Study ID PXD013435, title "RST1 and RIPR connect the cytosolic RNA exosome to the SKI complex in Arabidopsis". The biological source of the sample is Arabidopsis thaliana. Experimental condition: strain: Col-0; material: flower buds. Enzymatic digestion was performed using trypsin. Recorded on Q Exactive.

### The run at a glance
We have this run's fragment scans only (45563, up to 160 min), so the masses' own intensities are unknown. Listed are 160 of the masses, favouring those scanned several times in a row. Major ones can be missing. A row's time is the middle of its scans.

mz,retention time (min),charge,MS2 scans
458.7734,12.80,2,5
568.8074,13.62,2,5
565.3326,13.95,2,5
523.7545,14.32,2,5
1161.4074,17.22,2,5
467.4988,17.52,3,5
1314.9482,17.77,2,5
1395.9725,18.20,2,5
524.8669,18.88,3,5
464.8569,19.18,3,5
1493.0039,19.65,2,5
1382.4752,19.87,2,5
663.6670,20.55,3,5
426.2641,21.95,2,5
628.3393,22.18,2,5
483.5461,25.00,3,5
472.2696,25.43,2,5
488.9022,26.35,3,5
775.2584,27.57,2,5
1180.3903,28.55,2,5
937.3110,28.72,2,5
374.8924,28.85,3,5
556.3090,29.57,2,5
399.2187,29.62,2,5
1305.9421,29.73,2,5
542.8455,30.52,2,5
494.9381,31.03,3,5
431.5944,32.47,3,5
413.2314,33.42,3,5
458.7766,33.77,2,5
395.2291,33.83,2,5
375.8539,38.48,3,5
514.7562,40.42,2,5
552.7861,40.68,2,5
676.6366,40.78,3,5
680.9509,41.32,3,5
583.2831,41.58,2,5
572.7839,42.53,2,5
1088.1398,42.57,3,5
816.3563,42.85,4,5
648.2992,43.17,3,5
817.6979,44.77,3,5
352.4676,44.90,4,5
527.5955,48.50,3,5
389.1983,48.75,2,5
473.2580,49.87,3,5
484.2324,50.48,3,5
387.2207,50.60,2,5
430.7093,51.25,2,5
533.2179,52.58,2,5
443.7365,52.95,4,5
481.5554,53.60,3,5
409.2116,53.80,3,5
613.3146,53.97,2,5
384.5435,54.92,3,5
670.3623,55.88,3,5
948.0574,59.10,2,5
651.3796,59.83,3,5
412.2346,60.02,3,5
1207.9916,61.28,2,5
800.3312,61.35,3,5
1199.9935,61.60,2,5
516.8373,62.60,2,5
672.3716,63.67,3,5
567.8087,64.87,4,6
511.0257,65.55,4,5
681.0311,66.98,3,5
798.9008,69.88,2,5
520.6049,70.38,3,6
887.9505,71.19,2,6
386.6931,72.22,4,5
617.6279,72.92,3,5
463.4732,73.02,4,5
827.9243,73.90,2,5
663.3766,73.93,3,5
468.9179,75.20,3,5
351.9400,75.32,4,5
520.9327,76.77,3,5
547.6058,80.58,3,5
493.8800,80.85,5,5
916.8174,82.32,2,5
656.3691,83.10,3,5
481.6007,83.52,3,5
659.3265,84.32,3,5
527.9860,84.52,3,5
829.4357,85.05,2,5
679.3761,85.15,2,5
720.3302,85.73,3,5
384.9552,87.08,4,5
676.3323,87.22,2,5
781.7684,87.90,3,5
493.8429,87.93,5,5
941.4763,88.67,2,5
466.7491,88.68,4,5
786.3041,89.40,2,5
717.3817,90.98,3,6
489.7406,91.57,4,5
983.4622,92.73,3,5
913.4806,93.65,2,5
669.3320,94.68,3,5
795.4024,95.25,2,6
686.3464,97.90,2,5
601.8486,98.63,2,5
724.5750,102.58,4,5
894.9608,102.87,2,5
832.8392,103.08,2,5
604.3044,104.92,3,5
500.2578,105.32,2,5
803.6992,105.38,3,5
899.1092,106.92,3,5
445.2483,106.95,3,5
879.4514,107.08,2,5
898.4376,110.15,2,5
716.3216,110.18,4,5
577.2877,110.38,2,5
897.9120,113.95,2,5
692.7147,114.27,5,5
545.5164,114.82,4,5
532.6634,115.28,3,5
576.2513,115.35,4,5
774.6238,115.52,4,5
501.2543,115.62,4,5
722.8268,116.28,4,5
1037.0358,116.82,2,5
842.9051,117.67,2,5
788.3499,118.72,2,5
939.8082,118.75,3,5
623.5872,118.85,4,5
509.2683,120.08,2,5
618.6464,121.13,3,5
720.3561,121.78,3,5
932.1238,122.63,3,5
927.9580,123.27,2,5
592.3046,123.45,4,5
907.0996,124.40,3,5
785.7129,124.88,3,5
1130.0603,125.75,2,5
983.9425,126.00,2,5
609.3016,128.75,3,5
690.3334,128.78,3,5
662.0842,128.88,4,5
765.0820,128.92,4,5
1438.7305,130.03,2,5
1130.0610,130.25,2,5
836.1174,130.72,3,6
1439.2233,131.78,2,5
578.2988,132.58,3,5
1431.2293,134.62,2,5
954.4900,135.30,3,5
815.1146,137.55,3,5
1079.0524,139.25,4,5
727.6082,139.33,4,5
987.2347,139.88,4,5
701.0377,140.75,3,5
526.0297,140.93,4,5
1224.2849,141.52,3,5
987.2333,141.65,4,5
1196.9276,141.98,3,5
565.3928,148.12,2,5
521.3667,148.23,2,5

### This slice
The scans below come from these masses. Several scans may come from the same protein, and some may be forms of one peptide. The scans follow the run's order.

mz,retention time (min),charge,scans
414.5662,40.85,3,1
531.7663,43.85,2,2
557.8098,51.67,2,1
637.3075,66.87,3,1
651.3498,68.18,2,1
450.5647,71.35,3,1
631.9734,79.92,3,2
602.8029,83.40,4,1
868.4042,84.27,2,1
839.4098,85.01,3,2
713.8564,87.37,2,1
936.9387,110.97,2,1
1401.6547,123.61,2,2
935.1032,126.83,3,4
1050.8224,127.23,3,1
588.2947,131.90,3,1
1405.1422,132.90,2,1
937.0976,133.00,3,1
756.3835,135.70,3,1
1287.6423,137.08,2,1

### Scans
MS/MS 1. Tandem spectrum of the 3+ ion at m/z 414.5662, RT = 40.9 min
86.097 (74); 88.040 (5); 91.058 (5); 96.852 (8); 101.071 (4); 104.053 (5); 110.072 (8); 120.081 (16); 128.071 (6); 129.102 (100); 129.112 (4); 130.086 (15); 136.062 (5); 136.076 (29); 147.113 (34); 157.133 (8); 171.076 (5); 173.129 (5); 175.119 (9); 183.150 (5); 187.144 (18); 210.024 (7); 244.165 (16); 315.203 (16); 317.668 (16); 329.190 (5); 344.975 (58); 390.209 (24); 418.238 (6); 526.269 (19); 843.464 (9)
Ion assignments: -
What it could be: no confident match

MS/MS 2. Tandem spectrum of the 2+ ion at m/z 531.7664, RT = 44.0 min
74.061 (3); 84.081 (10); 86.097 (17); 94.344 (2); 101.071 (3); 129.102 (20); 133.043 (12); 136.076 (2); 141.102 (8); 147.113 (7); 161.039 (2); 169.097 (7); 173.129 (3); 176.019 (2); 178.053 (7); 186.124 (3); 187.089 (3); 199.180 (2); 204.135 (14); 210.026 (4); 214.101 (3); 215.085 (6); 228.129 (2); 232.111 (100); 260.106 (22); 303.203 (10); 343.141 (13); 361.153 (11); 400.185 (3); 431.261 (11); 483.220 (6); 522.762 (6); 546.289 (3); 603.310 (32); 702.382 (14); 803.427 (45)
Ion assignments: y1 (147.113), y2 (204.135), y3 (303.203), y5 (431.261), y6 (546.289), y7 (603.310), y8 (702.382), y9 (803.427), b2 (260.106), b3 (361.153), y1-H2O (129.102), y2-H2O (186.124), b3-H2O (343.141), a1 (133.043), a2 (232.111), precursor-H2O 2+ (522.762), imm(T) (74.061), imm(K-NH3) (84.081)
What it could be:
1. C(cam)VTVGDGAVGK (prob. 99%)

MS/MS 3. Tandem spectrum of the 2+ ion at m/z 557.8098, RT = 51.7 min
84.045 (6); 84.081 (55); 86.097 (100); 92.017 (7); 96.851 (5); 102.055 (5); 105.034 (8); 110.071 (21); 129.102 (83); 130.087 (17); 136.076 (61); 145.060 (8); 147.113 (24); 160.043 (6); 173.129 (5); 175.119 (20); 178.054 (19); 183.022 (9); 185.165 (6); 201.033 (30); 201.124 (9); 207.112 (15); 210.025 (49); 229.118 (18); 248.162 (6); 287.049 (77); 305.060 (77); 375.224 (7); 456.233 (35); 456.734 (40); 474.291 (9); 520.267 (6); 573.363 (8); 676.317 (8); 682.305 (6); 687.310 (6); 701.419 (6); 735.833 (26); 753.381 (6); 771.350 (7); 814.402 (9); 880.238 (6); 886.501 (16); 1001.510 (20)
Ion assignments: y1 (147.113), y3 (375.224), y4 (474.291), y5 (573.363), y6 (701.419), y8 (886.501), b2 (229.118), y1-H2O (129.102), y1-NH3 (130.087), a2 (201.124), imm(E-H2O) (84.045), imm(K-NH3) (84.081), imm(L/I) (86.097), imm(E) (102.055)
What it could be:
1. IDGQQVVVEK (prob. 99%)

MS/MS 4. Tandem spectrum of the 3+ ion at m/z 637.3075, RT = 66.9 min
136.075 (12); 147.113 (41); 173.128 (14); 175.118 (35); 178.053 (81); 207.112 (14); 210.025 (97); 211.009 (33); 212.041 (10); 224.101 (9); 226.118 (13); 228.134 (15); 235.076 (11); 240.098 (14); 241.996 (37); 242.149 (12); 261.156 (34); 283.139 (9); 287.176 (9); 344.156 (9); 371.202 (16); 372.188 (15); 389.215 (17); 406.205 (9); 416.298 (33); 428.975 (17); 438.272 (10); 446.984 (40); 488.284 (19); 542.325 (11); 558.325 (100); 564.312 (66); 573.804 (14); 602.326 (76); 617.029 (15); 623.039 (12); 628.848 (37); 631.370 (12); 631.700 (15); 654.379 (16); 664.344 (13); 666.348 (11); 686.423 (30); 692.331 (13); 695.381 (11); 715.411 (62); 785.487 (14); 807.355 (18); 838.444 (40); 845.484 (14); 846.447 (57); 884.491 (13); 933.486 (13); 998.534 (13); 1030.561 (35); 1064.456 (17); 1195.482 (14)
Ion assignments: y1 (147.113), y2 (261.156), y3 (389.215), y4 (488.284), y5 (602.326), y6 (715.411), y7 (846.447), b2 (235.076), b6 (692.331), b7 (807.355), b9 (1064.456), y3-H2O (371.202), y3-NH3 (372.188), b4-NH3 2+ (224.101)
What it could be:
1. M(ox)STKEVDEQMINVQNK (prob. 50%)
2. M(ox)STKEVDEQMLNVQNK (prob. 50%)
These differ only by I and L, which have the same mass.

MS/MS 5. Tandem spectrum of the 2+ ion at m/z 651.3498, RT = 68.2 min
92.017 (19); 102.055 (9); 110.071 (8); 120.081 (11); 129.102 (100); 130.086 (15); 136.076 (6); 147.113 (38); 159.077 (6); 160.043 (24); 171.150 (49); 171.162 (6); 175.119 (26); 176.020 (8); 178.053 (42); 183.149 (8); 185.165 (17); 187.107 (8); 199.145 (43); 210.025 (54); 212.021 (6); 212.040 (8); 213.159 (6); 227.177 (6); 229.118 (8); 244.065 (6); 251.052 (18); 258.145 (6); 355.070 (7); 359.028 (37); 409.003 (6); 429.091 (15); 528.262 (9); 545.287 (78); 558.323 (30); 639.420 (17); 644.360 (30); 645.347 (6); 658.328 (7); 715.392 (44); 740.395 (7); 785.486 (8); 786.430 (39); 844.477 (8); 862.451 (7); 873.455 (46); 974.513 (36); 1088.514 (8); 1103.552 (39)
Ion assignments: y1 (175.119), y4 (545.287), y5 (644.360), y6 (715.392), y7 (786.430), y8 (873.455), y9 (974.513), y10 (1103.552), b2 (199.145), y4-NH3 (528.262), a2 (171.150), SA internal (159.077), VE internal (229.118), imm(E) (102.055)
What it could be:
1. VVETSAAVPIC(cam)R (prob. 99%)

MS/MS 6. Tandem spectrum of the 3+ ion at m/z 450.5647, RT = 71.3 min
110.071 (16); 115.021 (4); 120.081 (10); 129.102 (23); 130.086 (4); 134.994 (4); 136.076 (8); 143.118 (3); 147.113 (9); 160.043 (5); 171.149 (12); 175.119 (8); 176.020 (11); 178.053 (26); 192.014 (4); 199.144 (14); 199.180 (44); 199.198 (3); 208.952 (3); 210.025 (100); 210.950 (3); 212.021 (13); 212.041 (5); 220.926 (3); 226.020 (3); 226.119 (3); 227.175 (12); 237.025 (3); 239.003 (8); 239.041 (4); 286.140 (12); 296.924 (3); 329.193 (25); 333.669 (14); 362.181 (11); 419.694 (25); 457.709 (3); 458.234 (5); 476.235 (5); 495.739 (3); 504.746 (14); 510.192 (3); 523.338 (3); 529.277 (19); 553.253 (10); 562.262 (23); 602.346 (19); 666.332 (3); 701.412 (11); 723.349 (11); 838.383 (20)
Ion assignments: y1 (175.119), y3 (329.193), y4 (458.234), y5 (529.277), y6 (666.332), y6 2+ (333.669), y7 (723.349), y7 2+ (362.181), y8 (838.383), y8 2+ (419.694), y9 2+ (476.235), y10 2+ (504.746), y11 2+ (562.262), b2 (227.175), y10-H2O 2+ (495.739), y11-H2O 2+ (553.253), a2 (199.180), LDG internal (286.140), imm(H) (110.071)
What it could be:
1. LLDGLN(deam)GHAEPGR (prob. 99%)

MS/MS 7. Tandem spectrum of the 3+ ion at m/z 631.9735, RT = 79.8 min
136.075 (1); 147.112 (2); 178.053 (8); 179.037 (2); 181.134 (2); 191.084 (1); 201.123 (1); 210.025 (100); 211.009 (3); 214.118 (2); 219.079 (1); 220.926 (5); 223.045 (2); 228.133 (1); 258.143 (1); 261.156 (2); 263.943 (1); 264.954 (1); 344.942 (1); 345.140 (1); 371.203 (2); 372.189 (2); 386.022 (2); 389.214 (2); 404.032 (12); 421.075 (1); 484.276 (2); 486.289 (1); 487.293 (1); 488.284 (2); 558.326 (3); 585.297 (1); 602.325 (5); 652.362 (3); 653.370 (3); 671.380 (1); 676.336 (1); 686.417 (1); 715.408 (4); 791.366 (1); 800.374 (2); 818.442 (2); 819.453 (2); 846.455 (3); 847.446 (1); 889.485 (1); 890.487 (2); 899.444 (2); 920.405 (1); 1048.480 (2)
Ion assignments: y1 (147.112), y2 (261.156), y3 (389.214), y4 (488.284), y5 (602.325), y6 (715.408), y7 (846.455), b2 (219.079), b6 (676.336), b7 (791.366), b8 (920.405), y3-H2O (371.203), y3-NH3 (372.189), y5-NH3 (585.297), a2 (191.084)
What it could be:
1. MSTKEVDEQMINVQNK (prob. 45%)
2. MSTKEVDEQMLNVQNK (prob. 45%)
These differ only by I and L, which have the same mass.

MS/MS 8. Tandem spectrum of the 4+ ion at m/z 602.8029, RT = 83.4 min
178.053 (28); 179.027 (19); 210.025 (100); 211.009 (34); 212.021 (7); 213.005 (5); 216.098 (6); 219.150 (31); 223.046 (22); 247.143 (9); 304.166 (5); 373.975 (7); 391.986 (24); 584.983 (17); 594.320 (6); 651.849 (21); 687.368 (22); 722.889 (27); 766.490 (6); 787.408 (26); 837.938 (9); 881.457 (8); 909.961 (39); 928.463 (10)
Ion assignments: y11 2+ (651.849), y12 2+ (687.368), y13 2+ (722.889), y14 2+ (787.408), y15 2+ (837.938), y16 2+ (881.457), y17 2+ (909.961), b2 (247.143), b3 (304.166), a2 (219.150), SQ internal (216.098)
What it could be:
1. VFGASQGSTEAATLEASKNPMRR (prob. 90%)

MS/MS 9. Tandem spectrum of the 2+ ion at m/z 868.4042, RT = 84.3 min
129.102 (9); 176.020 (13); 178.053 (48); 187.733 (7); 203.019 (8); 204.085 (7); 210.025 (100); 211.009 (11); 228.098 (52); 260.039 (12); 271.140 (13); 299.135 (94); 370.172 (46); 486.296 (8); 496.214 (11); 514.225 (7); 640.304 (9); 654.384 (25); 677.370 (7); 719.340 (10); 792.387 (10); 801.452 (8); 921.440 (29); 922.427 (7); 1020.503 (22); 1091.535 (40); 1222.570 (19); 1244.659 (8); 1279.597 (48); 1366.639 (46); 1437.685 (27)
Ion assignments: y5 (677.370), y6 (792.387), y7 (921.440), y8 (1020.503), y9 (1091.535), y10 (1222.570), y11 (1279.597), y11 2+ (640.304), y12 (1366.639), y13 (1437.685), y13 2+ (719.340), b2 (228.098), b3 (299.135), b4 (370.172), b6 (514.225), y1-H2O (129.102), b6-H2O (496.214), a3 (271.140)
What it could be:
1. (ac)-ANAASGMAVEDEC(cam)KLK (prob. 99%)

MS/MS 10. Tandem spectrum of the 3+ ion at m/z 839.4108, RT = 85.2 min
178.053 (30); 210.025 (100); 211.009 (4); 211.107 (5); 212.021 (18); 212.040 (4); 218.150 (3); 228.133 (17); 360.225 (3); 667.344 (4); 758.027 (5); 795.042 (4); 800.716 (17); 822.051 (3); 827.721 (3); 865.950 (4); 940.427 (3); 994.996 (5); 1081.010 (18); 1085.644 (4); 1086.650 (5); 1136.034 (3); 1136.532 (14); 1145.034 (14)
Ion assignments: y2 (218.150), y4 (360.225), y16 2+ (865.950), y18 2+ (994.996), y20 2+ (1081.010), y21 2+ (1145.034), b2 (228.133), y21-H2O 2+ (1136.034), y21-NH3 2+ (1136.532), b2-NH3 (211.107)
What it could be:
1. VQQGDEEEAGKLLEERESEAAAK (prob. 90%)

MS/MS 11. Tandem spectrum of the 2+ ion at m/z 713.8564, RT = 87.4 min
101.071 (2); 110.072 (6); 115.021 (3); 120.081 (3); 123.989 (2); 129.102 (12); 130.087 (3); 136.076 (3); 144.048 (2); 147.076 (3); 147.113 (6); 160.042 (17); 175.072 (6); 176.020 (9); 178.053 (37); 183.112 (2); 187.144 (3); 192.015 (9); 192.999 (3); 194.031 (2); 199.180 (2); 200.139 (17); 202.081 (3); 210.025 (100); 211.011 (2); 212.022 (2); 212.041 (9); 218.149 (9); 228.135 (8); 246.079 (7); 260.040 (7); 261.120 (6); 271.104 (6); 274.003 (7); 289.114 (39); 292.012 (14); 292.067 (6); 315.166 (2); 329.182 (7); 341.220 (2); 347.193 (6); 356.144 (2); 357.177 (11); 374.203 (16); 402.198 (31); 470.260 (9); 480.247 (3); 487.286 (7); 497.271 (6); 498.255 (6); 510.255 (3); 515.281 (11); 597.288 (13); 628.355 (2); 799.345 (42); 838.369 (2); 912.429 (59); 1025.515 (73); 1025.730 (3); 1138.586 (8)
Ion assignments: y1 (147.113), y2 (218.149), y3 (347.193), y4 (510.255), y5 (597.288), y7 (799.345), y8 (912.429), y9 (1025.515), b2 (175.072), b3 (289.114), b4 (402.198), b5 (515.281), y1-H2O (129.102), y1-NH3 (130.087), y2-H2O (200.139), y3-H2O (329.182), b3-H2O (271.104), b5-H2O (497.271), b5-NH3 (498.255), a2 (147.076), a3 (261.120), a4 (374.203), a5 (487.286), SN internal (202.081), NI internal (228.135), SNI internal (315.166), NIL internal (341.220), imm(Y) (136.076)
What it could be:
1. SSNILLSDSYEAK (prob. 99%)

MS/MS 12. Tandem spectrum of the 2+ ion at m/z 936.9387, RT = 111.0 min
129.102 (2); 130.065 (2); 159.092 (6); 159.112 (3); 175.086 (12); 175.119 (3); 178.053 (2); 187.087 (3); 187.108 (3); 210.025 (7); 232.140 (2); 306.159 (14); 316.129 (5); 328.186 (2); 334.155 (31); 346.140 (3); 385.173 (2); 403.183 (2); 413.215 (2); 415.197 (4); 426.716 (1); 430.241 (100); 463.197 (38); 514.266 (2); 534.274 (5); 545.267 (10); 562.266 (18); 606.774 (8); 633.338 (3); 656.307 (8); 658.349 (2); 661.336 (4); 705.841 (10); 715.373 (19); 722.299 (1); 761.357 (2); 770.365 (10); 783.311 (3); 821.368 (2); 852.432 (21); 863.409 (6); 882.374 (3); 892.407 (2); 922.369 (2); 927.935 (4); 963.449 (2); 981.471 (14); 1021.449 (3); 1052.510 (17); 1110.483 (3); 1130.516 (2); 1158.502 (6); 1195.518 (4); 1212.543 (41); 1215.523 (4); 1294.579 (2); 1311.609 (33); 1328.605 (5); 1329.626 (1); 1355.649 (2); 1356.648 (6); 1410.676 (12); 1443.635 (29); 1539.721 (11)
Ion assignments: y1 (175.119), y2 (232.140), y4 (430.241), y5 (545.267), y6 (658.349), y7 (715.373), y8 (852.432), y8 2+ (426.716), y9 (981.471), y10 (1052.510), y11 (1212.543), y11 2+ (606.774), y12 (1311.609), y12 2+ (656.307), y13 (1410.676), y13 2+ (705.841), y14 (1539.721), y14 2+ (770.365), y15 2+ (863.409), b2 (334.155), b3 (463.197), b4 (562.266), b5 (661.336), b6 (821.368), b7 (892.407), b8 (1021.449), b9 (1158.502), b10 (1215.523), b11 (1328.605), b12 (1443.635), y4-NH3 (413.215), y11-NH3 (1195.518), y12-NH3 (1294.579), y14-H2O 2+ (761.357), a2 (306.159), a4 (534.274), a5 (633.338), precursor-H2O 2+ (927.935), WE internal (316.129), EVV internal (328.186), WEV internal (415.197), WEVV internal (514.266), imm(W) (159.092)
What it could be:
1. FWEVVC(cam)AEHGIDPTGR (prob. 99%)

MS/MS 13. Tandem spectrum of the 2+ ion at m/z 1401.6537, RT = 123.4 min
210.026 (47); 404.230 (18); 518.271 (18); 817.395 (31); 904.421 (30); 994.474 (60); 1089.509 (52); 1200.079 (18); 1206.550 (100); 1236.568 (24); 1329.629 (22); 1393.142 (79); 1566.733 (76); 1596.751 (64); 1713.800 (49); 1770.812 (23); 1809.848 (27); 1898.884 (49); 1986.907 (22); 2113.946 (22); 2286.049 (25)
Ion assignments: y3 (404.230), y4 (518.271), y8 (817.395), y9 (904.421), y11 (1089.509), y12 (1236.568), y15 (1596.751), y24 2+ (1329.629), b9 (994.474), b11 (1206.550), b14 (1566.733), b15 (1713.800), b16 (1770.812), b17 (1898.884), b20 (2113.946), precursor-NH3 2+ (1393.142)
What it could be:
1. SGPYGQTFRPDNFVFGQSGAGNNWAK (prob. 90%)

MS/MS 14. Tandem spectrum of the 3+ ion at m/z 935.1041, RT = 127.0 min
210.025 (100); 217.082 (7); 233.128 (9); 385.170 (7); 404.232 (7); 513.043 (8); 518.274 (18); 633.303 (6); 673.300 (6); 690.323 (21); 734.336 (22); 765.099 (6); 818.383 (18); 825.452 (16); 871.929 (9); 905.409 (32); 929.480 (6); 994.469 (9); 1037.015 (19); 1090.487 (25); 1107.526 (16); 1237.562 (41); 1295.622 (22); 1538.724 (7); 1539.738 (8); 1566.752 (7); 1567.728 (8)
Against scan 13, the neutral mass is about 1.00 Da heavier. Shared peaks include scan 13's b9, b14, y3 and y4. Moved by the same mass: that scan's y8 to 818.383, y9 to 905.409, y11 to 1090.487, y12 to 1237.562.
Ion assignments: y3 (404.232), y4 (518.274), y5 (633.303), y6 (690.323), y8 (818.383), y9 (905.409), y11 (1090.487), y12 (1237.562), y20 2+ (1107.526), b9 (994.469), b13 2+ (734.336), b14 (1566.752), b7-H2O (673.300)
What it could be:
1. SGPYGQTFRPDNFVFGQSGAGN(deam)NWAK (prob. 80%)
2. SGPYGQTFRPDNFVFGQSGAGNN(deam)WAK (prob. 5%)
The fragments leave the site open.

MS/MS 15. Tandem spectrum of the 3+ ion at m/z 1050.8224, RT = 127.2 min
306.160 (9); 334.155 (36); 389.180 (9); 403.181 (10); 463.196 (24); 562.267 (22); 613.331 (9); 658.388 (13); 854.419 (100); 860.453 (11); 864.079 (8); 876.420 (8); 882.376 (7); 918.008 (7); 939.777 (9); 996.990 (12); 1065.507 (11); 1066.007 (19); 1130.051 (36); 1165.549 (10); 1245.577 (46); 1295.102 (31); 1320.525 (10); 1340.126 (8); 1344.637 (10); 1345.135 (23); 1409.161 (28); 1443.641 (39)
Against scan 12, the neutral mass is about 1277.58 Da heavier. Recurring here: that scan's b2, b3, b4 and b12. Shifted by that mass, divided by the ion's charge: scan 12's y8 2+ to 1065.507 (y19 2+ here), y11 2+ to 1245.577 (y22 2+ here), y12 2+ to 1295.102 (y23 2+ here), y13 2+ to 1344.637 (y24 2+ here), y14 2+ to 1409.161 (y25 2+ here).
Ion assignments: y5 (658.388), y7 (860.453), y15 2+ (854.419), y18 2+ (996.990), y19 2+ (1065.507), y20 2+ (1130.051), y21 2+ (1165.549), y22 2+ (1245.577), y23 2+ (1295.102), y24 2+ (1344.637), y25 2+ (1409.161), y25 3+ (939.777), b2 (334.155), b3 (463.196), b4 (562.267), b12 (1443.641), a2 (306.160), y19 2+ iso1 (1066.007), y24 2+ iso1 (1345.135)
What it could be:
1. FWEVVC(cam)AEHGIDPTGRYTGDSDLQLER (prob. 90%)

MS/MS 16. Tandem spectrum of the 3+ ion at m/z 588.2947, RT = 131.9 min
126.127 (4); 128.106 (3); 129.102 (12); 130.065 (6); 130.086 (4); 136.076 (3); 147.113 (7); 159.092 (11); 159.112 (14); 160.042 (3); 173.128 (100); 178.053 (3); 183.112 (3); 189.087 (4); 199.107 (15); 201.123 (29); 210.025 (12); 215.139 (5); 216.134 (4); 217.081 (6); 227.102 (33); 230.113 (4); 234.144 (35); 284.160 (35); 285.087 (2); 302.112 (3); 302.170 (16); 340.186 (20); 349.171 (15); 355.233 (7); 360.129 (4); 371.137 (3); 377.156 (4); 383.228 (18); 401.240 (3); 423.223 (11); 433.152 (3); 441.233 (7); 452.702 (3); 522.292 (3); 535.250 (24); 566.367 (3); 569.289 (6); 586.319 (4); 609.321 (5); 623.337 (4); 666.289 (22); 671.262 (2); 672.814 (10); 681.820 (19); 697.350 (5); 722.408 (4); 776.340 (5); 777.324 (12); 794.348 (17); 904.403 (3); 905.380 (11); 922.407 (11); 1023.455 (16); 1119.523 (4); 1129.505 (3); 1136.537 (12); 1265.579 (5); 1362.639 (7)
Ion assignments: y1 (147.113), y2 (234.144), y3 (349.171), y4 (535.250), y5 (666.289), y6 (794.348), y7 (922.407), y8 (1023.455), y9 (1136.537), y10 (1265.579), y11 (1362.639), y11 2+ (681.820), b2 (201.123), b3 (302.170), b4 (401.240), y1-H2O (129.102), y1-NH3 (130.086), y2-H2O (216.134), y6-H2O (776.340), y6-NH3 (777.324), y7-H2O (904.403), y7-NH3 (905.380), y7-H2O 2+ (452.702), y11-H2O 2+ (672.814), b2-H2O (183.112), b3-H2O (284.160), b4-H2O (383.228), b6-H2O (609.321), b7-H2O (722.408), a2 (173.128), PE-CO internal (199.107), LT internal (215.139), PE internal (227.102), TQ internal (230.113), WD internal (302.112), PEL internal (340.186), MWD internal (433.152), PELT internal (441.233), PELTQ internal (569.289), PELTQQ internal (697.350), imm(W) (159.092)
What it could be:
1. SLTVPELTQQMWDSK (prob. 99%)

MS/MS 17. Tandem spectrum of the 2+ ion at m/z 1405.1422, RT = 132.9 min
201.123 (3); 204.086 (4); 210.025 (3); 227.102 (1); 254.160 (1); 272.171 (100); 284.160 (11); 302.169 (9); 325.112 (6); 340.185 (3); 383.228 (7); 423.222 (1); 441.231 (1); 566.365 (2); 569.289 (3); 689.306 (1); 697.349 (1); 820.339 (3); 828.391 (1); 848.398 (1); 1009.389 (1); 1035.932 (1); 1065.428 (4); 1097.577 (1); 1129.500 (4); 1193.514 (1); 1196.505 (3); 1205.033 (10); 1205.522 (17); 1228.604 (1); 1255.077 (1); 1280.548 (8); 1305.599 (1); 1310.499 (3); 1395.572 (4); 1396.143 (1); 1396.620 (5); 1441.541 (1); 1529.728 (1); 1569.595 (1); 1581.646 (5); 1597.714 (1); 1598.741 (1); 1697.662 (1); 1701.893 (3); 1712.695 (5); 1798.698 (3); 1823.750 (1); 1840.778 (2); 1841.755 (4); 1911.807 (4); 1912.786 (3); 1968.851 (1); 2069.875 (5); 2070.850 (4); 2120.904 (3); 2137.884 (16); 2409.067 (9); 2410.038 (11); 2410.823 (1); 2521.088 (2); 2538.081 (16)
Compared with scan 16, the neutral mass is about 1046.41 Da heavier. Shared peaks include that scan's b2 and b3. Shifted by that mass: scan 16's y1 to 1193.514 (y10 here), y2 to 1280.548 (y11 here), y3 to 1395.572 (y12 here), y4 to 1581.646 (y13 here), y5 to 1712.695 (y14 here).
Ion assignments: y2 (272.171), y6 (689.306), y7 (820.339), y9 (1065.428), y10 (1193.514), y11 (1280.548), y12 (1395.572), y13 (1581.646), y14 (1712.695), y15 (1840.778), y16 (1968.851), y17 (2069.875), y20 (2409.067), y20 2+ (1205.033), b2 (201.123), b3 (302.169), b10 (1097.577), b11 (1228.604), b13 (1529.728), b22 (2538.081), y2-H2O (254.160), y15-NH3 (1823.750), y20-NH3 2+ (1196.505), b3-H2O (284.160), b4-H2O (383.228), b14-H2O (1598.741), b22-NH3 (2521.088), precursor-H2O 2+ (1396.143), precursor-NH3 2+ (1396.620), PE internal (227.102), PEL internal (340.185), PELT internal (441.231), PELTQ internal (569.289), PELTQQ internal (697.349)
What it could be:
1. SLTVPELTQQMWDSKNMMC(cam)AADPR (prob. 99%)

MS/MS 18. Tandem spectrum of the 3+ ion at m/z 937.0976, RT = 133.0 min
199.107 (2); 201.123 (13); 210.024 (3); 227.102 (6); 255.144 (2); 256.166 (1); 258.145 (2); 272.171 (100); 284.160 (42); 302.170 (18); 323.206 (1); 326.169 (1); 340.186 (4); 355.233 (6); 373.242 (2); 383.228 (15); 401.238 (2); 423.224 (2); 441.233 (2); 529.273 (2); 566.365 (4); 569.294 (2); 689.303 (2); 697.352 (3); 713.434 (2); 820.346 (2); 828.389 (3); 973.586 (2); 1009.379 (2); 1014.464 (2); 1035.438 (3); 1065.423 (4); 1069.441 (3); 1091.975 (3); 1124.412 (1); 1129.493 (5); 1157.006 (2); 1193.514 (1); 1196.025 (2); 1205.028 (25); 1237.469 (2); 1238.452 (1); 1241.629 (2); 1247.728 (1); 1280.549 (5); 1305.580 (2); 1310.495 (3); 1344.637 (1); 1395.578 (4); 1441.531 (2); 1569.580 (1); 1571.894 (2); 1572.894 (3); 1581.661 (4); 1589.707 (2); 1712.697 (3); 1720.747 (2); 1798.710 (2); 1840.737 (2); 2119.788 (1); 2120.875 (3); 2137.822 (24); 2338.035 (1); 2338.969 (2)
Same neutral mass as scan 17, at another charge and at about the same time. Shared peaks include scan 17's y7, y9, y10, y11, y12, y13, y14 and y20 2+.
Ion assignments: y2 (272.171), y5 (529.273), y6 (689.303), y7 (820.346), y9 (1065.423), y10 (1193.514), y11 (1280.549), y12 (1395.578), y13 (1581.661), y14 (1712.697), y15 (1840.737), y17 2+ (1035.438), y18 2+ (1091.975), y20 2+ (1205.028), b2 (201.123), b3 (302.170), b4 (401.238), y2-NH3 (255.144), y20-H2O 2+ (1196.025), b3-H2O (284.160), b4-H2O (383.228), a4 (373.242), PE-CO internal (199.107), PE internal (227.102), VPE internal (326.169), PEL internal (340.186), PELT internal (441.233), PELTQ internal (569.294), PELTQQ internal (697.352)
What it could be:
1. SLTVPELTQQMWDSKNMMC(cam)AADPR (prob. 99%)

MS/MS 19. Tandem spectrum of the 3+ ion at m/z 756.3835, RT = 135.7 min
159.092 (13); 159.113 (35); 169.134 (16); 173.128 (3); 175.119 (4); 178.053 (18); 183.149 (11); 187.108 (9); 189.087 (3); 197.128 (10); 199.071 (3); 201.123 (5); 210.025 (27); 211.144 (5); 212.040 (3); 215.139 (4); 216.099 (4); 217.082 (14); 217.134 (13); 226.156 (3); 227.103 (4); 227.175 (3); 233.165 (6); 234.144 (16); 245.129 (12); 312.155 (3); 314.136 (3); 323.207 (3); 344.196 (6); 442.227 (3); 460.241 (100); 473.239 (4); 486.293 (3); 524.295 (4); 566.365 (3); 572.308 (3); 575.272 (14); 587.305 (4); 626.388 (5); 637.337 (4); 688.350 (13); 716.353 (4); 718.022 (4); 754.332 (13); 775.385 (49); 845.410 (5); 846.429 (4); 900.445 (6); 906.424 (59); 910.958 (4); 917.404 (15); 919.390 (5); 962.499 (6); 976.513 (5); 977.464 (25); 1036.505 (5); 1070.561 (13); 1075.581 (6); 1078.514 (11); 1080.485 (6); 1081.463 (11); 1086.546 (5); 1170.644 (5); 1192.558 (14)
Ion assignments: y2 (234.144), y4 (460.241), y5 (575.272), y6 (688.350), y7 (775.385), y8 (906.424), y9 (977.464), y10 (1078.514), y11 (1192.558), b2 (197.128), b3 (344.196), b5 (572.308), b8 (962.499), b9 (1075.581), y4-H2O (442.227), b8-NH3 2+ (473.239), a2 (169.134), SL-CO internal (173.128), ES-CO internal (189.087), ES-H2O internal (199.071), SL internal (201.123), NT internal (216.099), ES internal (217.082), PF-CO internal (217.134), PE internal (227.103), PF internal (245.129), PES internal (314.136)
What it could be:
1. VPFLDKDFINTAMSLDPESK (prob. 99%)

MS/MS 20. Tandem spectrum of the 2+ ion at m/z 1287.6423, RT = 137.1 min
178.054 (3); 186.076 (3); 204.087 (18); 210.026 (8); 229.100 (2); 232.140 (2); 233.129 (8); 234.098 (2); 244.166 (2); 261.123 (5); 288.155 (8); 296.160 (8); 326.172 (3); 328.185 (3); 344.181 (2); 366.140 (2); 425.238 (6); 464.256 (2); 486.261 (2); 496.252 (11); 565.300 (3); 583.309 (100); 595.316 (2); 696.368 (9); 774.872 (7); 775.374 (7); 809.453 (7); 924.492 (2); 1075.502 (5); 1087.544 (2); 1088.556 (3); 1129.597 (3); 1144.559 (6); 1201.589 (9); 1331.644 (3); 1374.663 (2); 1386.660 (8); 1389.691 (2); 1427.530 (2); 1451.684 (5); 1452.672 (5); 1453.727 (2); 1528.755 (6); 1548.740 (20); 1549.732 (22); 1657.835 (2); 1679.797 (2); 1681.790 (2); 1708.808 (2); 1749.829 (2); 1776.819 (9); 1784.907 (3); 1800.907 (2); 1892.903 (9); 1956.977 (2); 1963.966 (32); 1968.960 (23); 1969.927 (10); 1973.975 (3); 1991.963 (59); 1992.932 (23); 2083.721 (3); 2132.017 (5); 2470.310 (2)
Ion assignments: y3 (288.155), y5 (486.261), y6 (583.309), y10 (1144.559), y13 (1528.755), y14 (1657.835), y17 (1968.960), y18 (2132.017), b3 (344.181), b15 (1892.903), b16 (1991.963), y6-H2O (565.300), b3-H2O (326.172), b4-H2O (425.238), b16-H2O (1973.975), a16 (1963.966), PM internal (229.100), YP-CO internal (233.129), YP internal (261.123), PPT internal (296.160)
What it could be:
1. ELTVYPVDEPMREFWVPPTPAT (prob. 90%)

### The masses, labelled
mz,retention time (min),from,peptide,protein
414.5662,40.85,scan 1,unassigned,-
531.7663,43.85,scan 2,C(cam)VTVGDGAVGK,ARAC6 (or a close relative)
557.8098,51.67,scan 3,IDGQQVVVEK,ADF12 (or a close relative)
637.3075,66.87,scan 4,M(ox)STKEVDEQMINVQNK (I or L uncertain),TUBB3 (or a close relative)
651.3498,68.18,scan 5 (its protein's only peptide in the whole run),VVETSAAVPIC(cam)R,BON3 (rests on one peptide)
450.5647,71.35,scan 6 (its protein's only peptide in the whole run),LLDGLN(deam)GHAEPGR,ABCG12 (rests on one peptide)
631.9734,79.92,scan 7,MSTKEVDEQMINVQNK (I or L uncertain),TUBB3 (or a close relative)
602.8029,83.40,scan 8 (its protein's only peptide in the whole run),VFGASQGSTEAATLEASKNPMRR,PP2AB2 (rests on one peptide)
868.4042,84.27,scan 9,(ac)-ANAASGMAVEDEC(cam)KLK,ADF12 (or a close relative)
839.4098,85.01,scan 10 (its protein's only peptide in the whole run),VQQGDEEEAGKLLEERESEAAAK,At4g32390 (rests on one peptide)
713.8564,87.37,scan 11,SSNILLSDSYEAK,At3g02880
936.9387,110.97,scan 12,FWEVVC(cam)AEHGIDPTGR,TUBB3
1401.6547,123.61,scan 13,SGPYGQTFRPDNFVFGQSGAGNNWAK,TUBB3
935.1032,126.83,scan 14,SGPYGQTFRPDNFVFGQSGAGN(deam)NWAK (site uncertain),TUBB3
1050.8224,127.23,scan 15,FWEVVC(cam)AEHGIDPTGRYTGDSDLQLER,TUBB3
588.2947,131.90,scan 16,SLTVPELTQQMWDSK,TUBB3 (or a close relative)
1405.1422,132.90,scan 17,SLTVPELTQQMWDSKNMMC(cam)AADPR,TUBB3 (or a close relative)
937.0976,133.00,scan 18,SLTVPELTQQMWDSKNMMC(cam)AADPR,TUBB3 (or a close relative)
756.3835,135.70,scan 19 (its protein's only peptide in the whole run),VPFLDKDFINTAMSLDPESK,ASN1 (rests on one peptide)
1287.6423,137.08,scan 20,ELTVYPVDEPMREFWVPPTPAT,GLL22

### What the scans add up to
- Scans 3 and 9: 2 peptides of Actin-depolymerizing factor 12 (ADF12, Q8LFH6). These scans cover residues 2-17 and 34-43 of its 137 residues. Each could also come from a close relative.
- Scans 4, 7, 12, 13, 14, 15, 16, 17 and 18: 6 peptides of Tubulin beta-3 chain (TUBB3, Q9ASR0). These scans cover residues 20-46, 78-103, 283-306 and 321-336 of its 450 residues. 3 of the peptides could also come from a close relative.